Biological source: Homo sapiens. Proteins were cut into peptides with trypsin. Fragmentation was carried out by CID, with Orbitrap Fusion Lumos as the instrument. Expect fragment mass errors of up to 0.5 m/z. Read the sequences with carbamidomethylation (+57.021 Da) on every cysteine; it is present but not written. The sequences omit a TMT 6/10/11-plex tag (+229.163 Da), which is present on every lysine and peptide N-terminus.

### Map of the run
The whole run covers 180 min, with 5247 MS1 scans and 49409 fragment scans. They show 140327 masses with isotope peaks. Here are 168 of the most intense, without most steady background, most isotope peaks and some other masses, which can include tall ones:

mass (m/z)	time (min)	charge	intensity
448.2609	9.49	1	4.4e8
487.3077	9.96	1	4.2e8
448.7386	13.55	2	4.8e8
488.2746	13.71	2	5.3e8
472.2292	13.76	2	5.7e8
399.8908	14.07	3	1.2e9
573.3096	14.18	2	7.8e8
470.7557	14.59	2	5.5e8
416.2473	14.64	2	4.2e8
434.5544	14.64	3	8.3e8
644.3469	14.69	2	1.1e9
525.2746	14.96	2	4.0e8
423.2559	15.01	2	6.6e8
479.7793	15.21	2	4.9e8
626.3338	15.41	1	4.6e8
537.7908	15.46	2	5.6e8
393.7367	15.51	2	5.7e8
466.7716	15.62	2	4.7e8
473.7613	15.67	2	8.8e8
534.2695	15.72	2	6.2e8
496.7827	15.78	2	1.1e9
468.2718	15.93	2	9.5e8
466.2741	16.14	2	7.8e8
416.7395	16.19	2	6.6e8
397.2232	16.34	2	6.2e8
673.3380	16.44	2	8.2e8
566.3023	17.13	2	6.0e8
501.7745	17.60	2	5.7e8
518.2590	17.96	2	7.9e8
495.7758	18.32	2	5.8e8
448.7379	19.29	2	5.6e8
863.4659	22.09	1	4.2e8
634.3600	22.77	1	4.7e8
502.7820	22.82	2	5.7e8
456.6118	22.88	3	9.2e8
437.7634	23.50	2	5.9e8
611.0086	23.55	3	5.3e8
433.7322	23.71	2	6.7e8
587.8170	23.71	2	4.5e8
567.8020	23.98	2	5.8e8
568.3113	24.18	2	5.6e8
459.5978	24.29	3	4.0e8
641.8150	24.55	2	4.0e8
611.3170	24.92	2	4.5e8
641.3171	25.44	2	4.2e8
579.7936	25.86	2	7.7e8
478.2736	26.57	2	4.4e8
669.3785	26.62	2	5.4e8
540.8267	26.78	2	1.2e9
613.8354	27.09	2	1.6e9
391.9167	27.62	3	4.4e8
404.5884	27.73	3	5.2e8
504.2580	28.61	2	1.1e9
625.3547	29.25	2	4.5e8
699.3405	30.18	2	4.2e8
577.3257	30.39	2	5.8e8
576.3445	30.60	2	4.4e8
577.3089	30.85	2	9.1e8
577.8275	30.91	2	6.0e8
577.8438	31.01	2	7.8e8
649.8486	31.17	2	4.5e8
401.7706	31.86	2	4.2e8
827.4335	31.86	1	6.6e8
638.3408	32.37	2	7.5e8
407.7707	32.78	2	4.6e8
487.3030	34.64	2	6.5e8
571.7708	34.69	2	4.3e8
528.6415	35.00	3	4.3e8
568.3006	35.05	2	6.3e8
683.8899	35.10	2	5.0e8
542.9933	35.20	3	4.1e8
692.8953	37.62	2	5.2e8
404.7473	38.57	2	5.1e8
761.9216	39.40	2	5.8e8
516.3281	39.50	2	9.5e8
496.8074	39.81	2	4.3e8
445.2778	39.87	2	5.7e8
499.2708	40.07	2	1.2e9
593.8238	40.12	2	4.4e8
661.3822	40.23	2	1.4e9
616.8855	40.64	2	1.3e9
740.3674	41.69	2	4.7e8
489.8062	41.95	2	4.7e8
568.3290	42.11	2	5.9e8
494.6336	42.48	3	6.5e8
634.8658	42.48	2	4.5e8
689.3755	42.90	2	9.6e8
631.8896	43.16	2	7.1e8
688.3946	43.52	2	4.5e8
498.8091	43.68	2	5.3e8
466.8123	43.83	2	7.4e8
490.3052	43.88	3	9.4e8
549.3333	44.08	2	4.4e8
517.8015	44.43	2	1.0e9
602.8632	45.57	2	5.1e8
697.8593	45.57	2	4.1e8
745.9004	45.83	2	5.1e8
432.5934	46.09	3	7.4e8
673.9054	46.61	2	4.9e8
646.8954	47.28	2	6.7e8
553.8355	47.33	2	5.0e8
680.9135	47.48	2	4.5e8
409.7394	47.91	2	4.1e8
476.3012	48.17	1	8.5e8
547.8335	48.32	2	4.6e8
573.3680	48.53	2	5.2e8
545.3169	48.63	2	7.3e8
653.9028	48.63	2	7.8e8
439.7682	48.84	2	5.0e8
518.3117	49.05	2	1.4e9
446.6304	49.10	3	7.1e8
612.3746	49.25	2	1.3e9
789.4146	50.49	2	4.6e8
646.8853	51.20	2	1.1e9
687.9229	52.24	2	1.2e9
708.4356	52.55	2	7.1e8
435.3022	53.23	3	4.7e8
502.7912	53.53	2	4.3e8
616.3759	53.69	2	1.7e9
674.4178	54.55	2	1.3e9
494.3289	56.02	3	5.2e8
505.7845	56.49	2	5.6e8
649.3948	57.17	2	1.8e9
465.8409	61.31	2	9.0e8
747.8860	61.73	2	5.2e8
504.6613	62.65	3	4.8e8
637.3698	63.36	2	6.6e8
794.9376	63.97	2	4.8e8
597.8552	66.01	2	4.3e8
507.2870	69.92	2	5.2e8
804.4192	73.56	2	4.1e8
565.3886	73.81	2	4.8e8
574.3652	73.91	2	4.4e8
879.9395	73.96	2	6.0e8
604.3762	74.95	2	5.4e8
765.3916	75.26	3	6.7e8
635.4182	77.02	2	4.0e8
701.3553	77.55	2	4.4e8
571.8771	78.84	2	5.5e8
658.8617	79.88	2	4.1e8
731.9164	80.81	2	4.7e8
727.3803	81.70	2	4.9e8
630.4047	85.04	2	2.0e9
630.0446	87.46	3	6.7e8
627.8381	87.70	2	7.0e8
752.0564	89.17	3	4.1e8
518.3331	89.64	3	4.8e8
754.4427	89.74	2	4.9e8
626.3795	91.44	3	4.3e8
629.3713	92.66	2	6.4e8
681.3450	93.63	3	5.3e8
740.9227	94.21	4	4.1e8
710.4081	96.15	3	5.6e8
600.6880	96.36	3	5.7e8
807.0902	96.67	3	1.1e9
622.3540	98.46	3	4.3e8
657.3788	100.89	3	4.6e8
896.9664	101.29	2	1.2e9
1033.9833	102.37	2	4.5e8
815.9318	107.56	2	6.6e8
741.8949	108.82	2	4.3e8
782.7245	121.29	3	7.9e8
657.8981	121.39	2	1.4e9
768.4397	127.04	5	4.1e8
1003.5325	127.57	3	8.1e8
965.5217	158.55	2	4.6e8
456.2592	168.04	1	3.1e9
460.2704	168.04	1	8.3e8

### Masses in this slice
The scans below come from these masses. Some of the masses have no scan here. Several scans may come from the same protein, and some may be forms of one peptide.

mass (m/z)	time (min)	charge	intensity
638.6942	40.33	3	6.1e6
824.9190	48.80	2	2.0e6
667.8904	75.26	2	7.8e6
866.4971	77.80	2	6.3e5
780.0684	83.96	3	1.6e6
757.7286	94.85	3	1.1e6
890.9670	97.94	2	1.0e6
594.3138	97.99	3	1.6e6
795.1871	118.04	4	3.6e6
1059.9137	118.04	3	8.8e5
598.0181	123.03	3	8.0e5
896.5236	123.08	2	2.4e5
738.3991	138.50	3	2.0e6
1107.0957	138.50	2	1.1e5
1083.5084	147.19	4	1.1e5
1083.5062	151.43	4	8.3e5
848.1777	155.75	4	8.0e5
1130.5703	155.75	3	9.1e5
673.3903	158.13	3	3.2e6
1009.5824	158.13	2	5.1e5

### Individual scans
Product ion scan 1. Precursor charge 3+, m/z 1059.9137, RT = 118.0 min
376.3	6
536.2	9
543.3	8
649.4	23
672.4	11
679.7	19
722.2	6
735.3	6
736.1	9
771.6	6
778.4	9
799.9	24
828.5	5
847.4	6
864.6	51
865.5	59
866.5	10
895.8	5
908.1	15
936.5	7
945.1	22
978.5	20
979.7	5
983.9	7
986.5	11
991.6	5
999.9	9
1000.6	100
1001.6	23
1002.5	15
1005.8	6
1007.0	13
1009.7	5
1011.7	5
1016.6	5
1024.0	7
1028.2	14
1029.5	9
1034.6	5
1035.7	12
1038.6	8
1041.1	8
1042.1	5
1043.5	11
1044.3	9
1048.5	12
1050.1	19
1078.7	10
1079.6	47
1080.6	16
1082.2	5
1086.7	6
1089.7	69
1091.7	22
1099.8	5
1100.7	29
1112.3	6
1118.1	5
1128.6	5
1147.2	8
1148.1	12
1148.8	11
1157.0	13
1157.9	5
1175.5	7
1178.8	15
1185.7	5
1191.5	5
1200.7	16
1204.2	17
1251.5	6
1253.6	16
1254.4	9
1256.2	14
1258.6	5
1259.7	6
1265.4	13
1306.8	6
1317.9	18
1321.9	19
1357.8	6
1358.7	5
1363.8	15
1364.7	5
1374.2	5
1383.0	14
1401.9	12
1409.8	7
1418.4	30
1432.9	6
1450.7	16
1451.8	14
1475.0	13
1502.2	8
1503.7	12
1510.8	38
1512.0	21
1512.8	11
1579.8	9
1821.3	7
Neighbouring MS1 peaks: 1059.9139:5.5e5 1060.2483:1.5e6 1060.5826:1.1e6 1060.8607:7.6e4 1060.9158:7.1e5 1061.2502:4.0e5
Marked peaks: {"y1": 376.3, "y2": 536.2, "y3": 649.4, "y4": 778.4, "y5": 865.5, "y6": 978.5, "y7": 1079.6, "y8": 1178.8, "y9": 1306.8, "y10": 1363.8, "y11": 1450.7, "y12": 1579.8, "y15++": 1089.7, "y16++": 1147.2, "y17++": 1204.2, "y18++": 1253.6, "y20++": 1383.0, "y21++": 1418.4, "b3": 543.3, "b4": 672.4, "b5": 771.6, "b8": 1357.8, "b8++": 679.7, "b9++": 736.1, "b10++": 799.9, "b11++": 864.6, "b12++": 908.1, "b13++": 936.5, "b15++": 1050.1, "b16++": 1100.7, "b17++": 1157.0, "b18++": 1200.7, "b19++": 1265.4, "b20++": 1321.9, "b21++": 1401.9, "y5-H2O": 847.4, "b14-H2O++": 991.6, "b15-H2O++": 1041.1, "b16-H2O++": 1091.7, "b17-H2O++": 1148.1, "b19-H2O++": 1256.2, "b14++ or b7": 1000.6, "y5 M+1": 866.5, "y6 M+1": 979.7, "y7 M+1": 1080.6, "b8 M+1": 1358.7, "y10 M+1": 1364.7, "y11 M+1": 1451.8}
Potential peptides:
* LAEEVNDKLQESGQVTISELCK, 99%
From: E3 UFM1-protein ligase 1 (UFL1, O94874)

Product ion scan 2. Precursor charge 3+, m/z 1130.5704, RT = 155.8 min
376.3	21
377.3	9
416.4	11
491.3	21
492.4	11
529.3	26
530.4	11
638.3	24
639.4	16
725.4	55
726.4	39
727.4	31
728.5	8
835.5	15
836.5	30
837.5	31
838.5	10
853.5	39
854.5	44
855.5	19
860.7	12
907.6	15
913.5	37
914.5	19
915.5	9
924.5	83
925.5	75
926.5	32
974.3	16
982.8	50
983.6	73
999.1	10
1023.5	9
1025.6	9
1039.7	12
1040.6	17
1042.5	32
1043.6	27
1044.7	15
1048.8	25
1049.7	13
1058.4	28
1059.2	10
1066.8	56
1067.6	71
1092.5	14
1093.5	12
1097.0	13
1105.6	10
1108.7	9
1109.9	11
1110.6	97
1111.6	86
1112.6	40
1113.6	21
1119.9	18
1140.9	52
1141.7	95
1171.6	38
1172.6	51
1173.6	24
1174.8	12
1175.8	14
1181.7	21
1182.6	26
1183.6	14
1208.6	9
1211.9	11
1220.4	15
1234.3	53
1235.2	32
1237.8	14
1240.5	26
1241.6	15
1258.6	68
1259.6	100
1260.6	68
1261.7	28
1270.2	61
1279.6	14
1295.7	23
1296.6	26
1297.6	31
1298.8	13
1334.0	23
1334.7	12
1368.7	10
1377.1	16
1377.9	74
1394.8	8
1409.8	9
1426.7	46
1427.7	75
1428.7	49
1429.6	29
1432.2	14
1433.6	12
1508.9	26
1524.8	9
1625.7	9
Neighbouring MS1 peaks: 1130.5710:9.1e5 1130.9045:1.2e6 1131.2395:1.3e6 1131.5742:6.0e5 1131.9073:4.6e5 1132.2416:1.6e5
Marked peaks: {"y1": 376.3, "y2": 491.3, "y3": 638.3, "y4": 725.4, "y5": 853.5, "y6": 924.5, "y7": 1110.6, "y8": 1181.7, "y9": 1295.7, "y10": 1394.8, "y15++": 982.8, "y17++": 1066.8, "b2": 416.4, "b3": 529.3, "b6": 913.5, "b7": 1042.5, "b8": 1171.6, "b9": 1258.6, "b11": 1426.7, "b19++": 1140.9, "y5-H2O": 835.5, "y5-NH3": 836.5, "b14-H2O++": 860.7, "b3 M+1": 530.4, "b6 M+1": 914.5, "b7 M+1": 1043.6, "y7 M+1": 1111.6}
Potential peptides:
* ADLPTWEESPAPTLEEVNAWAQSFDK, 99%
From: Regulator of G-protein signaling 20 (RGS20, O76081)

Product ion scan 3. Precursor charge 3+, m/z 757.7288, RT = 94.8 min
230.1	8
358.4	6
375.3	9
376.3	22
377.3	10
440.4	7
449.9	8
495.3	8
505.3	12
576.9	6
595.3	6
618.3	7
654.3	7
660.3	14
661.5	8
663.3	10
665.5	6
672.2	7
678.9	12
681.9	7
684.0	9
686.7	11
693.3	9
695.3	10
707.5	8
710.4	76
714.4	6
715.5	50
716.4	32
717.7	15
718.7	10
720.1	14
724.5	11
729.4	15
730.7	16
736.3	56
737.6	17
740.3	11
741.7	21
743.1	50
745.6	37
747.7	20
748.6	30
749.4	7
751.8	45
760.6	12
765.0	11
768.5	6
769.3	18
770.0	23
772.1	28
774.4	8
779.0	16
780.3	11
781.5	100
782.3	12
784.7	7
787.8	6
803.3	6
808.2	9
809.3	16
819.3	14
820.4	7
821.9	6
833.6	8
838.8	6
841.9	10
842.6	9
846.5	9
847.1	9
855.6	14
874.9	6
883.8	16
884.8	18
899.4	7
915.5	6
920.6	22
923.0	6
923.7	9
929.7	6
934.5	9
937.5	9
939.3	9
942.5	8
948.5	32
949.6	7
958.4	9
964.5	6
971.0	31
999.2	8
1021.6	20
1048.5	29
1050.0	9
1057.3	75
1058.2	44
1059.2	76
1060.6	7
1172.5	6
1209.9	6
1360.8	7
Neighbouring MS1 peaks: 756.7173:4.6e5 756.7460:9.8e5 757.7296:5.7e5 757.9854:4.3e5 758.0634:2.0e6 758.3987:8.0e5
Marked peaks: none made
Potential peptides: no confident match

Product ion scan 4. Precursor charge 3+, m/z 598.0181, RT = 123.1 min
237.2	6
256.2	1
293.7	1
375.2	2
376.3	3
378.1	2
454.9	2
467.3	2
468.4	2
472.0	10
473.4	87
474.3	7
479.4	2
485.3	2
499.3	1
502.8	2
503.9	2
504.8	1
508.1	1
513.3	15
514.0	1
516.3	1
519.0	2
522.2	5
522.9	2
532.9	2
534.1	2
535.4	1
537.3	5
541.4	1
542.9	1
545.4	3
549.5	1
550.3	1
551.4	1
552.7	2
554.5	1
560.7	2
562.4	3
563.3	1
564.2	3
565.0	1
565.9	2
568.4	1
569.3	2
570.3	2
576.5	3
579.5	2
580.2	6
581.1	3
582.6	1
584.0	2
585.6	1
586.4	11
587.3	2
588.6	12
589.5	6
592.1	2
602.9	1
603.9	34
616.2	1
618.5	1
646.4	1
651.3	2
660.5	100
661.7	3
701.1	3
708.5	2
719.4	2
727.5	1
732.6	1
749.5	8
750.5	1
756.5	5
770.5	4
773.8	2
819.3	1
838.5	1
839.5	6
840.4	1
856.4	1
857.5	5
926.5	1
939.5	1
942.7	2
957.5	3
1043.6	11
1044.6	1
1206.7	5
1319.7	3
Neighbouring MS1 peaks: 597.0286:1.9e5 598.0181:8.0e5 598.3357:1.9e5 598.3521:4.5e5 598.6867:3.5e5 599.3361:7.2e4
Marked peaks: {"y1": 376.3, "y2": 473.4, "y2++": 237.2, "y3": 586.4, "y4": 749.5, "y5++": 468.4, "b5": 770.5, "b6": 857.5, "b7": 1043.6, "b8": 1206.7, "b8++": 603.9, "b9": 1319.7, "b9++": 660.5, "b6-H2O": 839.5, "b7-H2O++": 513.3, "y2 M+1": 474.3, "y3 M+1": 587.3, "y4 M+1": 750.5, "b6-H2O M+1": 840.4, "b7 M+1": 1044.6}
Potential peptides:
* QLLDASWYLPK, 99%
From: 3-mercaptopyruvate sulfurtransferase (MPST, P25325)

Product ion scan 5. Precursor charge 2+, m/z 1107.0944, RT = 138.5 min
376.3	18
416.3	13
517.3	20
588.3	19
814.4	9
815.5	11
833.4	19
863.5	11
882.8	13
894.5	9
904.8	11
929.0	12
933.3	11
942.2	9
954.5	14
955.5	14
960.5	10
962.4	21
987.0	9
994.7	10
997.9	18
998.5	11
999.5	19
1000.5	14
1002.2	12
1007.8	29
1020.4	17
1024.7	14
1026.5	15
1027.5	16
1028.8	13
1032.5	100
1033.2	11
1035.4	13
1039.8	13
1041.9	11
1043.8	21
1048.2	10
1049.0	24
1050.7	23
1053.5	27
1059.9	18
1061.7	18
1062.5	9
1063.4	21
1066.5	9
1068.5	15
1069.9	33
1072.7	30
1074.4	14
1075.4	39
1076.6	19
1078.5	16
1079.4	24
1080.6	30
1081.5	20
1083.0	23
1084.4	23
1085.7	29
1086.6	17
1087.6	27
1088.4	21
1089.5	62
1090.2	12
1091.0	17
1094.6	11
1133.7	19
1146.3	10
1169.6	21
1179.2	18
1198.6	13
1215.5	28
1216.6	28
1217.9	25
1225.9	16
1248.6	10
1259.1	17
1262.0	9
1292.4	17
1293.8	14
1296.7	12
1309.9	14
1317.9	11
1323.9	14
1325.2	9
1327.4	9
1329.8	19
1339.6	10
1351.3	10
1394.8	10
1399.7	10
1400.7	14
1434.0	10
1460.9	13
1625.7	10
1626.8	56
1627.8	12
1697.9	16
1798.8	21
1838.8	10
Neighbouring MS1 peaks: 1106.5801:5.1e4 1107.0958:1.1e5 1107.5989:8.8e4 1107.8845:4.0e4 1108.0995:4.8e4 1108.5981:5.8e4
Marked peaks: {"y1": 376.3, "y6": 954.5, "y8": 1215.5, "y10": 1399.7, "y12": 1625.7, "b1": 416.3, "b2": 517.3, "b3": 588.3, "b5": 814.4, "b7": 998.5, "b8-H2O": 1094.6}
Potential peptides:
* WTAPEAINFGCFTIK, 90%
From: Tyrosine-protein kinase Lyn (LYN, P07948)

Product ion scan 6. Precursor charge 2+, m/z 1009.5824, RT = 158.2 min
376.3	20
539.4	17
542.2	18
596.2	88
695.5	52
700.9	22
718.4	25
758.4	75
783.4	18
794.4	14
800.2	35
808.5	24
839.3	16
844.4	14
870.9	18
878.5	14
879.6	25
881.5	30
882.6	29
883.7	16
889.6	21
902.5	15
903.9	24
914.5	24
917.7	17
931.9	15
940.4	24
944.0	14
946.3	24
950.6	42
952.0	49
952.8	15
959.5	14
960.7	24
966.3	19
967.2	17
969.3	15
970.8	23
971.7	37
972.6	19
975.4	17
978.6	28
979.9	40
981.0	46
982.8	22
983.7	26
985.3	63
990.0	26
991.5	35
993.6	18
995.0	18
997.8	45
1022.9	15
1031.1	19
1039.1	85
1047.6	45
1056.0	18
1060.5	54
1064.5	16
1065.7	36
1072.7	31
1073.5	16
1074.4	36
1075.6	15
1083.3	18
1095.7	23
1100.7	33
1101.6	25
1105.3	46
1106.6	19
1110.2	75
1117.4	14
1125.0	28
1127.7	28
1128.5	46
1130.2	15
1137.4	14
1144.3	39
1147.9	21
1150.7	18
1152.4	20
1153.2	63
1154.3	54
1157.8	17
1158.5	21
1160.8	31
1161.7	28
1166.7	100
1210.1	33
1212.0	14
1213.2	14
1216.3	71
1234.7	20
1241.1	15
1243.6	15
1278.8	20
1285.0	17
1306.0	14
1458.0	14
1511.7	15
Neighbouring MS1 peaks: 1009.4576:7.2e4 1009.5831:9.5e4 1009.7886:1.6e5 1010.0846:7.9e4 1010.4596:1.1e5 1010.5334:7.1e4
Marked peaks: {"y1": 376.3, "y6": 946.3, "y7": 1047.6, "y8": 1160.8, "b6": 971.7, "b7": 1072.7, "b9": 1285.0, "b6 M+1": 972.6, "y8 M+1": 1161.7}
Potential peptides:
* LLESWLTLVQDDK, 90%
From: Exportin-4 (XPO4, Q9C0E2)

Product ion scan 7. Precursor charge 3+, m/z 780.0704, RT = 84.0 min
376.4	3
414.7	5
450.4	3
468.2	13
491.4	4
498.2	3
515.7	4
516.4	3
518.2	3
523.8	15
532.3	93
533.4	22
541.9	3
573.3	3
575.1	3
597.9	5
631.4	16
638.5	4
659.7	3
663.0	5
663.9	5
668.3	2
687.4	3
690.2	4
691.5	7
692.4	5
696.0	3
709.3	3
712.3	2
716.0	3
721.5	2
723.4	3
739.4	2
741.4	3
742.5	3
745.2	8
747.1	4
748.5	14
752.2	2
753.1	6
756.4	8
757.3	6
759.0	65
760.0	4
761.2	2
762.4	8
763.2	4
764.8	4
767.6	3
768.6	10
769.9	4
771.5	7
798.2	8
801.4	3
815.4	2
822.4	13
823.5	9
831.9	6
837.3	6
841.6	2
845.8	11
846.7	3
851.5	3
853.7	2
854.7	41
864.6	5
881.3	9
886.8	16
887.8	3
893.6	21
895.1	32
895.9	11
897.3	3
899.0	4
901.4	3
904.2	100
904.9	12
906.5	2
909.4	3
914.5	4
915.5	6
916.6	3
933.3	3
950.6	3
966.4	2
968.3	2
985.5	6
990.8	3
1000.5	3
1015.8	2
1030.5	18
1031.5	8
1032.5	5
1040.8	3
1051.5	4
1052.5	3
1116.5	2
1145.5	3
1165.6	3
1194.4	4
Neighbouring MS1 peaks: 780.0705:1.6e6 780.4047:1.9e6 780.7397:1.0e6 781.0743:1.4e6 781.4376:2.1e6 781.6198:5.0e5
Marked peaks: {"y4": 532.3, "y5": 631.4, "y7": 801.4, "y8": 915.5, "y15++": 759.0, "b5": 709.3, "b6": 822.4, "b7": 893.6, "b8": 950.6, "b9": 1051.5, "b10": 1165.6, "b15++": 798.2, "b16++": 854.7, "b17++": 904.2, "b17-H2O++": 895.1, "y4 M+1": 533.4, "b6 M+1": 823.5, "y8 M+1": 916.6, "b9 M+1": 1052.5}
Potential peptides:
* ATGSYIAGTNGNSNGLVPM(ox)LR, 98%
From: Ribonucleoside-diphosphate reductase large subunit (RRM1, P23921)

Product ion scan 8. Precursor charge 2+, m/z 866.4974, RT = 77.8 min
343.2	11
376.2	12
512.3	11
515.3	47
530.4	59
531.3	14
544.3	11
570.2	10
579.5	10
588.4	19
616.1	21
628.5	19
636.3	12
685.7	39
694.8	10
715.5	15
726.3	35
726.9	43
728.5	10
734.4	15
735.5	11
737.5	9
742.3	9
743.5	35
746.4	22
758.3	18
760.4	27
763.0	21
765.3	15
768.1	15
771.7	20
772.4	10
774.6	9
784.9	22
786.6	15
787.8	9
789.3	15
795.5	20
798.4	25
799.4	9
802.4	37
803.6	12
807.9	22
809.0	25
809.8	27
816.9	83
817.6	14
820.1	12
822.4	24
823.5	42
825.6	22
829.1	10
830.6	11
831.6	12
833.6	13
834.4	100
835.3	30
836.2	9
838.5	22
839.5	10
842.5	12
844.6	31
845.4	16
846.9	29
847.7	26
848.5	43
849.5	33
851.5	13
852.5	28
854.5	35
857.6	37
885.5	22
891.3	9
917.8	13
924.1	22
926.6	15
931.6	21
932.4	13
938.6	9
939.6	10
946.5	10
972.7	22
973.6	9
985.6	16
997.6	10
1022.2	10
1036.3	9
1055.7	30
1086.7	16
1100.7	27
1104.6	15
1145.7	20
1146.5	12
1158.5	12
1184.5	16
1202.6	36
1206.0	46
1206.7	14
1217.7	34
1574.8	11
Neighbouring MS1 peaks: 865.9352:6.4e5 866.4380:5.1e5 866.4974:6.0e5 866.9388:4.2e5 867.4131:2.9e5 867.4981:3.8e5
Marked peaks: {"y1": 376.2, "y3": 530.4, "y5": 760.4, "y7": 946.5, "y9": 1104.6, "y10": 1217.7, "b1": 343.2, "b3": 515.3, "b5": 715.5, "b6": 786.6, "b7": 885.5, "b10": 1202.6, "y3-H2O": 512.3, "y5-NH3": 743.5, "b9-H2O": 1055.7, "p-H2O++": 857.6, "y3 M+1": 531.3}
Potential peptides:
* LGDISAVSTEPGK, 99%
From: Pleckstrin homology domain-containing family M member 2 (PLEKHM2, Q8IWE5)

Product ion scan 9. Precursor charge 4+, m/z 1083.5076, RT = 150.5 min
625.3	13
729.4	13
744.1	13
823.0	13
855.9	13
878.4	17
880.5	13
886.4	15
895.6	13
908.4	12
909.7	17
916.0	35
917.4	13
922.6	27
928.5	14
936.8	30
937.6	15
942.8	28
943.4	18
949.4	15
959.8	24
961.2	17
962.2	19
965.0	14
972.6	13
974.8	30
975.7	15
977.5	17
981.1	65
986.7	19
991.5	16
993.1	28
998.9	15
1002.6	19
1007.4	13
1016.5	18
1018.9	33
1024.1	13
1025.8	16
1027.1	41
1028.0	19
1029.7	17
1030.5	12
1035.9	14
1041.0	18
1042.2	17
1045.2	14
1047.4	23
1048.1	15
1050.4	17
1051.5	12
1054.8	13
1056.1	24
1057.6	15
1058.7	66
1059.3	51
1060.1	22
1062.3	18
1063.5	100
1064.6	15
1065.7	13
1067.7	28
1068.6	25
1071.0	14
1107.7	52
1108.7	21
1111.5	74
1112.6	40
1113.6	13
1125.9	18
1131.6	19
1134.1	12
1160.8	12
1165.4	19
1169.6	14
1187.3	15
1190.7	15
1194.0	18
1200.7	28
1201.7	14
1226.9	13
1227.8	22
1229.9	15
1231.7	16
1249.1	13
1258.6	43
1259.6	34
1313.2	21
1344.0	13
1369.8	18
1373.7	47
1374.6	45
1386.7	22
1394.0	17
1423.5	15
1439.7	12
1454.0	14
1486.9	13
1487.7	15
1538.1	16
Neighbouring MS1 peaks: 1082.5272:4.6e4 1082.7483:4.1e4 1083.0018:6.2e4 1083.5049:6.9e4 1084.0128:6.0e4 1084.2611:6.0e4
Marked peaks: {"y5": 625.3, "y9": 1111.5, "y10": 1258.6, "y11": 1373.7, "y12": 1486.9, "y19++": 1059.3, "b5": 729.4, "b11": 1369.8, "y9 M+1": 1112.6, "y10 M+1": 1259.6, "y11 M+1": 1374.6, "y12 M+1": 1487.7}
Potential peptides:
* SLGQNPTEAELQDM(ox)INEVDADGNGTIDFPEFLTMM(ox)AR, 45%
* SLGQNPTEAELQDM(ox)INEVDADGNGTIDFPEFLTM(ox)MAR, 45%
Same sequence; the site is what is uncertain.
From: Calmodulin-1 (CALM1, P0DP23)

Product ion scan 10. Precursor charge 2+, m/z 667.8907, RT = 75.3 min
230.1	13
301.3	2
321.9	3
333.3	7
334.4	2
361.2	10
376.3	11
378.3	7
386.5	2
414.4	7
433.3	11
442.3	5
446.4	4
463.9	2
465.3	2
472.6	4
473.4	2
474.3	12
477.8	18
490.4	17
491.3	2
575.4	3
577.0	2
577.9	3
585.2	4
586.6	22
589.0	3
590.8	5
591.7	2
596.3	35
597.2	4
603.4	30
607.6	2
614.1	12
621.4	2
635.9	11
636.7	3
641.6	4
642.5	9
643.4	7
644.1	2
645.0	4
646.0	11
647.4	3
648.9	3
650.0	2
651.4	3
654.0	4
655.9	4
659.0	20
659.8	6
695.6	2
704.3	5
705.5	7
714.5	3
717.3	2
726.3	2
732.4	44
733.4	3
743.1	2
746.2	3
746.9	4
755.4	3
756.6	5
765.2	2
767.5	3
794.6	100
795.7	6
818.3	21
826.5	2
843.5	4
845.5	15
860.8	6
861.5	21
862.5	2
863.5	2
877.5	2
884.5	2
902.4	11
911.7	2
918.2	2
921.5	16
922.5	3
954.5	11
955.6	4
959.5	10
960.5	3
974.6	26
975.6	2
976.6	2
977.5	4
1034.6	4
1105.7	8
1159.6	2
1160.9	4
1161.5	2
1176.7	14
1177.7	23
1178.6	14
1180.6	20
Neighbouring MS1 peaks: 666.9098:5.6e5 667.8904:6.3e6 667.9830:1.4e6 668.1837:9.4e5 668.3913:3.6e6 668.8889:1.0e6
Marked peaks: {"y1": 376.3, "y2": 490.4, "y5": 861.5, "y6": 974.6, "b1": 361.2, "b2": 474.3, "b5": 845.5, "b6": 959.5, "y5-H2O": 843.5, "a1": 333.3, "a2": 446.4, "a3": 575.4, "b3 or y3": 603.4, "b4 or y4": 732.4, "p-H2O++": 659.0, "y2 M+1": 491.3, "y5 M+1": 862.5, "b6 M+1": 960.5, "y6 M+1": 975.6}
Potential peptides:
* MLEELNK, 99%
From: Death-inducer obliterator 1 (DIDO1, Q9BTC0)

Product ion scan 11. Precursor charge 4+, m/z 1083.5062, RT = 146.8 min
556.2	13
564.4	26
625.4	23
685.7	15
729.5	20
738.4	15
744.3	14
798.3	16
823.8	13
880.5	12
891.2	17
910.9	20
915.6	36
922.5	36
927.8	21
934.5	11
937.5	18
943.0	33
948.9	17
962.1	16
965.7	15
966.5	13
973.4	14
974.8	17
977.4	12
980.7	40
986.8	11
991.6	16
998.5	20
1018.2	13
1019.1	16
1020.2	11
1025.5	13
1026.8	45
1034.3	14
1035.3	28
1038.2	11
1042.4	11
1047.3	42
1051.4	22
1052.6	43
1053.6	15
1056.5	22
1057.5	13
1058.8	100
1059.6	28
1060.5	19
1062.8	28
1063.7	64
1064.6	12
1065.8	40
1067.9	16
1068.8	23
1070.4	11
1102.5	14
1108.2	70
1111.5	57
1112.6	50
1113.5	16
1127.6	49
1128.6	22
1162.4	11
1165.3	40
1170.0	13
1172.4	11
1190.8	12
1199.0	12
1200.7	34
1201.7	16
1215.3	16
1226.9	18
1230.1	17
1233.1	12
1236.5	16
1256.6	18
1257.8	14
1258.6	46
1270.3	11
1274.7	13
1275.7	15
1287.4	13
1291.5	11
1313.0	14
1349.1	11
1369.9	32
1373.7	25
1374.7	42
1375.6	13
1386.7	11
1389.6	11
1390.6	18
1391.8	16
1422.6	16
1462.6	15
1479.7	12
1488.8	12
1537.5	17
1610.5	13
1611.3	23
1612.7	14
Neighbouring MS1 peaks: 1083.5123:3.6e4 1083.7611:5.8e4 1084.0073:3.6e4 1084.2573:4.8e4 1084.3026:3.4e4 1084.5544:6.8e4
Marked peaks: {"y5": 625.4, "y6": 738.4, "y9": 1111.5, "y10": 1258.6, "y11": 1373.7, "y22++": 1230.1, "b5": 729.5, "b8": 1056.5, "b9": 1127.6, "b10": 1256.6, "b11": 1369.9, "b13": 1612.7, "b18++": 1108.2, "b22++": 1287.4, "b27++": 1537.5, "y19++ or b17++": 1058.8, "b26++ or b12-H2O": 1479.7, "b8 M+1": 1057.5, "y9 M+1": 1112.6, "b9 M+1": 1128.6}
Potential peptides:
* SLGQNPTEAELQDM(ox)INEVDADGNGTIDFPEFLTMM(ox)AR, 45%
* SLGQNPTEAELQDM(ox)INEVDADGNGTIDFPEFLTM(ox)MAR, 45%
Same sequence; the site is what is uncertain.
From: Calmodulin-1 (CALM1, P0DP23)

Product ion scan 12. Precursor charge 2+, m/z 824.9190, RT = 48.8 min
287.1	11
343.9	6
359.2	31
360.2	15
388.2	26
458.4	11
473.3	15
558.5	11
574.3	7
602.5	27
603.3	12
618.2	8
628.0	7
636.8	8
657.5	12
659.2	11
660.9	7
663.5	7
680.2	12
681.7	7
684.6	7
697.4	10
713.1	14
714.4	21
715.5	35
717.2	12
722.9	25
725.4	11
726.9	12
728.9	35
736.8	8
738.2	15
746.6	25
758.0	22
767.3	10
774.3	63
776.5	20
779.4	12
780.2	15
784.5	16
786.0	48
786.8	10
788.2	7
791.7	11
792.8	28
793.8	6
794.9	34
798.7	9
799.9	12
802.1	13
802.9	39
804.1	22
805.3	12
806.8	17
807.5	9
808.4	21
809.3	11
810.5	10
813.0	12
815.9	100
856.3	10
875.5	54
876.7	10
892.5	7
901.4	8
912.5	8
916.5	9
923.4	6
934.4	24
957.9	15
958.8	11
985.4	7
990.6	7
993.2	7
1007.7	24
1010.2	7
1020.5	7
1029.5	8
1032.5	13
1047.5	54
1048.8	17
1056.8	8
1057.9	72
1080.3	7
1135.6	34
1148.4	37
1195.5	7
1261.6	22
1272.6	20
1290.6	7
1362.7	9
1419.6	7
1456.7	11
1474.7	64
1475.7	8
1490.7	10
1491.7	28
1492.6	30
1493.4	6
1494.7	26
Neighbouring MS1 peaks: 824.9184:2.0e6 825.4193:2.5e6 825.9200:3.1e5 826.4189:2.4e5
Marked peaks: {"y6": 774.3, "y7": 934.4, "y8": 1047.5, "y9": 1148.4, "y10": 1261.6, "y11": 1362.7, "y11++": 681.7, "b1": 287.1, "b2": 388.2, "b4": 602.5, "b5": 715.5, "b6": 875.5, "b8": 1135.6, "b9": 1272.6, "b11": 1474.7, "y3-H2O": 359.2, "y8-H2O": 1029.5, "b5-H2O": 697.4, "b11-H2O": 1456.7, "a3": 473.3, "a4": 574.3, "p-H2O++": 815.9, "b4 M+1": 603.3, "b11 M+1": 1475.7}
Potential peptides:
* GTLTLCPYHSDR, 99%
From: 26S proteasome non-ATPase regulatory subunit 2 (PSMD2, Q13200)

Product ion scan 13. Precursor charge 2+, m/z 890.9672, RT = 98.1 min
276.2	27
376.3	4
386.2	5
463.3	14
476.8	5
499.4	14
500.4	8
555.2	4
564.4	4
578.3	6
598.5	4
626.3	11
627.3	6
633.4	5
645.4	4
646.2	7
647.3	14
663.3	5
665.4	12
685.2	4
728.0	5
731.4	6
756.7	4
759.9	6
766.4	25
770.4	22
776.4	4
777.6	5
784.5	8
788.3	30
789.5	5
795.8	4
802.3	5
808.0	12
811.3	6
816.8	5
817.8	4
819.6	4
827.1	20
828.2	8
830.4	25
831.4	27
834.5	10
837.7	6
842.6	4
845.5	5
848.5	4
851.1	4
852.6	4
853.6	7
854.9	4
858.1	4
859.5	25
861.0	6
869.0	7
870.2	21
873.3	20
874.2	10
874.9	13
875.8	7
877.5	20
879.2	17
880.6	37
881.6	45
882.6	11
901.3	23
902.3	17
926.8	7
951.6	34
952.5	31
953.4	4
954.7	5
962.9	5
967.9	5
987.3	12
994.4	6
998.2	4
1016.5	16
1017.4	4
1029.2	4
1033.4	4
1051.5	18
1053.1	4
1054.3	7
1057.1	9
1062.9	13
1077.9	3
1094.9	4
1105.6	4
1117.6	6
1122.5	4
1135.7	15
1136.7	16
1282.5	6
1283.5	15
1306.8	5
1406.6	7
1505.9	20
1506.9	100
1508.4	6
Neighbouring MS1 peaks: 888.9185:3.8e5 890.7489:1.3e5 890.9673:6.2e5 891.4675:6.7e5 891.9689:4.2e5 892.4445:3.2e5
Marked peaks: {"y2": 276.2, "y5": 646.2, "y7": 830.4, "y8": 901.3, "b2": 386.2, "b3": 499.4, "b7": 880.6, "b8": 951.6, "b10": 1135.7, "b13": 1505.9, "b4-H2O": 578.3, "b10-H2O": 1117.6, "a7": 852.6, "p-H2O++": 881.6}
Potential peptides:
* GVIPQGVAPSPCIPC, 99%
From: Pleckstrin homology domain-containing family M member 2 (PLEKHM2, Q8IWE5)

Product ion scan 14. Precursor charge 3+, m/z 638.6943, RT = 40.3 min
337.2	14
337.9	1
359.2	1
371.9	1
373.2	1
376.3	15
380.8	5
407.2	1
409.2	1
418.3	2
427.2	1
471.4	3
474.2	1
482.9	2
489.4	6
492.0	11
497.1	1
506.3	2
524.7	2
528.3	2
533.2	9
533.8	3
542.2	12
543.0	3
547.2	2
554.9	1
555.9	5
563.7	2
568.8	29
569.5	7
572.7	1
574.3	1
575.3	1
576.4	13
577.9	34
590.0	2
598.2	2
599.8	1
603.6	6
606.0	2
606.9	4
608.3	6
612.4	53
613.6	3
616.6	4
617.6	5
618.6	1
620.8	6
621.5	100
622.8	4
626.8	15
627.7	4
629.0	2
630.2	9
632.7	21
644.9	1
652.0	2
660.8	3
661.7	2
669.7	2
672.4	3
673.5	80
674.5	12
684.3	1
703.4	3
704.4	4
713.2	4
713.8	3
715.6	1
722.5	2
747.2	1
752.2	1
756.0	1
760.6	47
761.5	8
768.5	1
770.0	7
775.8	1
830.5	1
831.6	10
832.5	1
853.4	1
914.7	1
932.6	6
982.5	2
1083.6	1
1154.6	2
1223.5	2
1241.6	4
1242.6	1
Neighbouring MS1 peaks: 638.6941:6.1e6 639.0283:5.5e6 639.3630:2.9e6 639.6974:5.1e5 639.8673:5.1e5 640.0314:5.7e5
Marked peaks: {"y1": 376.3, "y2": 489.4, "y3": 576.4, "y4": 673.5, "y4++": 337.2, "y5": 760.6, "y5++": 380.8, "y6": 831.6, "y7": 932.6, "b3": 608.3, "b7++": 492.0, "b8++": 542.2, "b9++": 577.9, "b10": 1241.6, "b10++": 621.5, "b13++": 770.0, "b8-H2O++": 533.2, "b9-H2O++": 568.8, "b10-H2O++": 612.4, "b12-H2O++": 704.4, "p-H2O+++": 632.7, "y4 M+1": 674.5, "y5 M+1": 761.5, "y6 M+1": 832.5, "b10 M+1": 1242.6}
Potential peptides:
* LQHGSTETASPSIK, 99%
From: Neuron navigator 1 (NAV1, Q8NEY1)

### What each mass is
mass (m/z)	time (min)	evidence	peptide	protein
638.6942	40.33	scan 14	LQHGSTETASPSIK	NAV1
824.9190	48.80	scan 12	GTLTLCPYHSDR	PSMD2
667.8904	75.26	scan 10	MLEELNK	DIDO1
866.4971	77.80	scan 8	LGDISAVSTEPGK	PLEKHM2
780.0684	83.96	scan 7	ATGSYIAGTNGNSNGLVPM(ox)LR	RRM1
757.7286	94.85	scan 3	unassigned	-
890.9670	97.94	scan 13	GVIPQGVAPSPCIPC	PLEKHM2
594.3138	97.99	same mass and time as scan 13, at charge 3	GVIPQGVAPSPCIPC	PLEKHM2
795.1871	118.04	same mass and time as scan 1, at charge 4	LAEEVNDKLQESGQVTISELCK	UFL1
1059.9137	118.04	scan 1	LAEEVNDKLQESGQVTISELCK	UFL1
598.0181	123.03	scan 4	QLLDASWYLPK	MPST
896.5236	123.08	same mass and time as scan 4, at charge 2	QLLDASWYLPK	MPST
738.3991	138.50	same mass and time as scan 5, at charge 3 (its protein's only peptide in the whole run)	WTAPEAINFGCFTIK	LYN (rests on one peptide)
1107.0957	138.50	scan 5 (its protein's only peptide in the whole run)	WTAPEAINFGCFTIK	LYN (rests on one peptide)
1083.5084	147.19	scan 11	SLGQNPTEAELQDM(ox)INEVDADGNGTIDFPEFLTMM(ox)AR (site uncertain)	CALM1
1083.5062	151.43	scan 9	SLGQNPTEAELQDM(ox)INEVDADGNGTIDFPEFLTMM(ox)AR (site uncertain)	CALM1
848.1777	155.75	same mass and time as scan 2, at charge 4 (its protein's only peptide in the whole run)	ADLPTWEESPAPTLEEVNAWAQSFDK	RGS20 (rests on one peptide)
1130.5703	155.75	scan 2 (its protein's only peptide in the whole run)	ADLPTWEESPAPTLEEVNAWAQSFDK	RGS20 (rests on one peptide)
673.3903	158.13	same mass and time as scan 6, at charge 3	LLESWLTLVQDDK	XPO4
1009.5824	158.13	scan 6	LLESWLTLVQDDK	XPO4

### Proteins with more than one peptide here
- Scans 8 and 13: 2 peptides of Pleckstrin homology domain-containing family M member 2 (PLEKHM2, Q8IWE5). These scans cover residues 875-889 and 918-930 of its 1019 residues.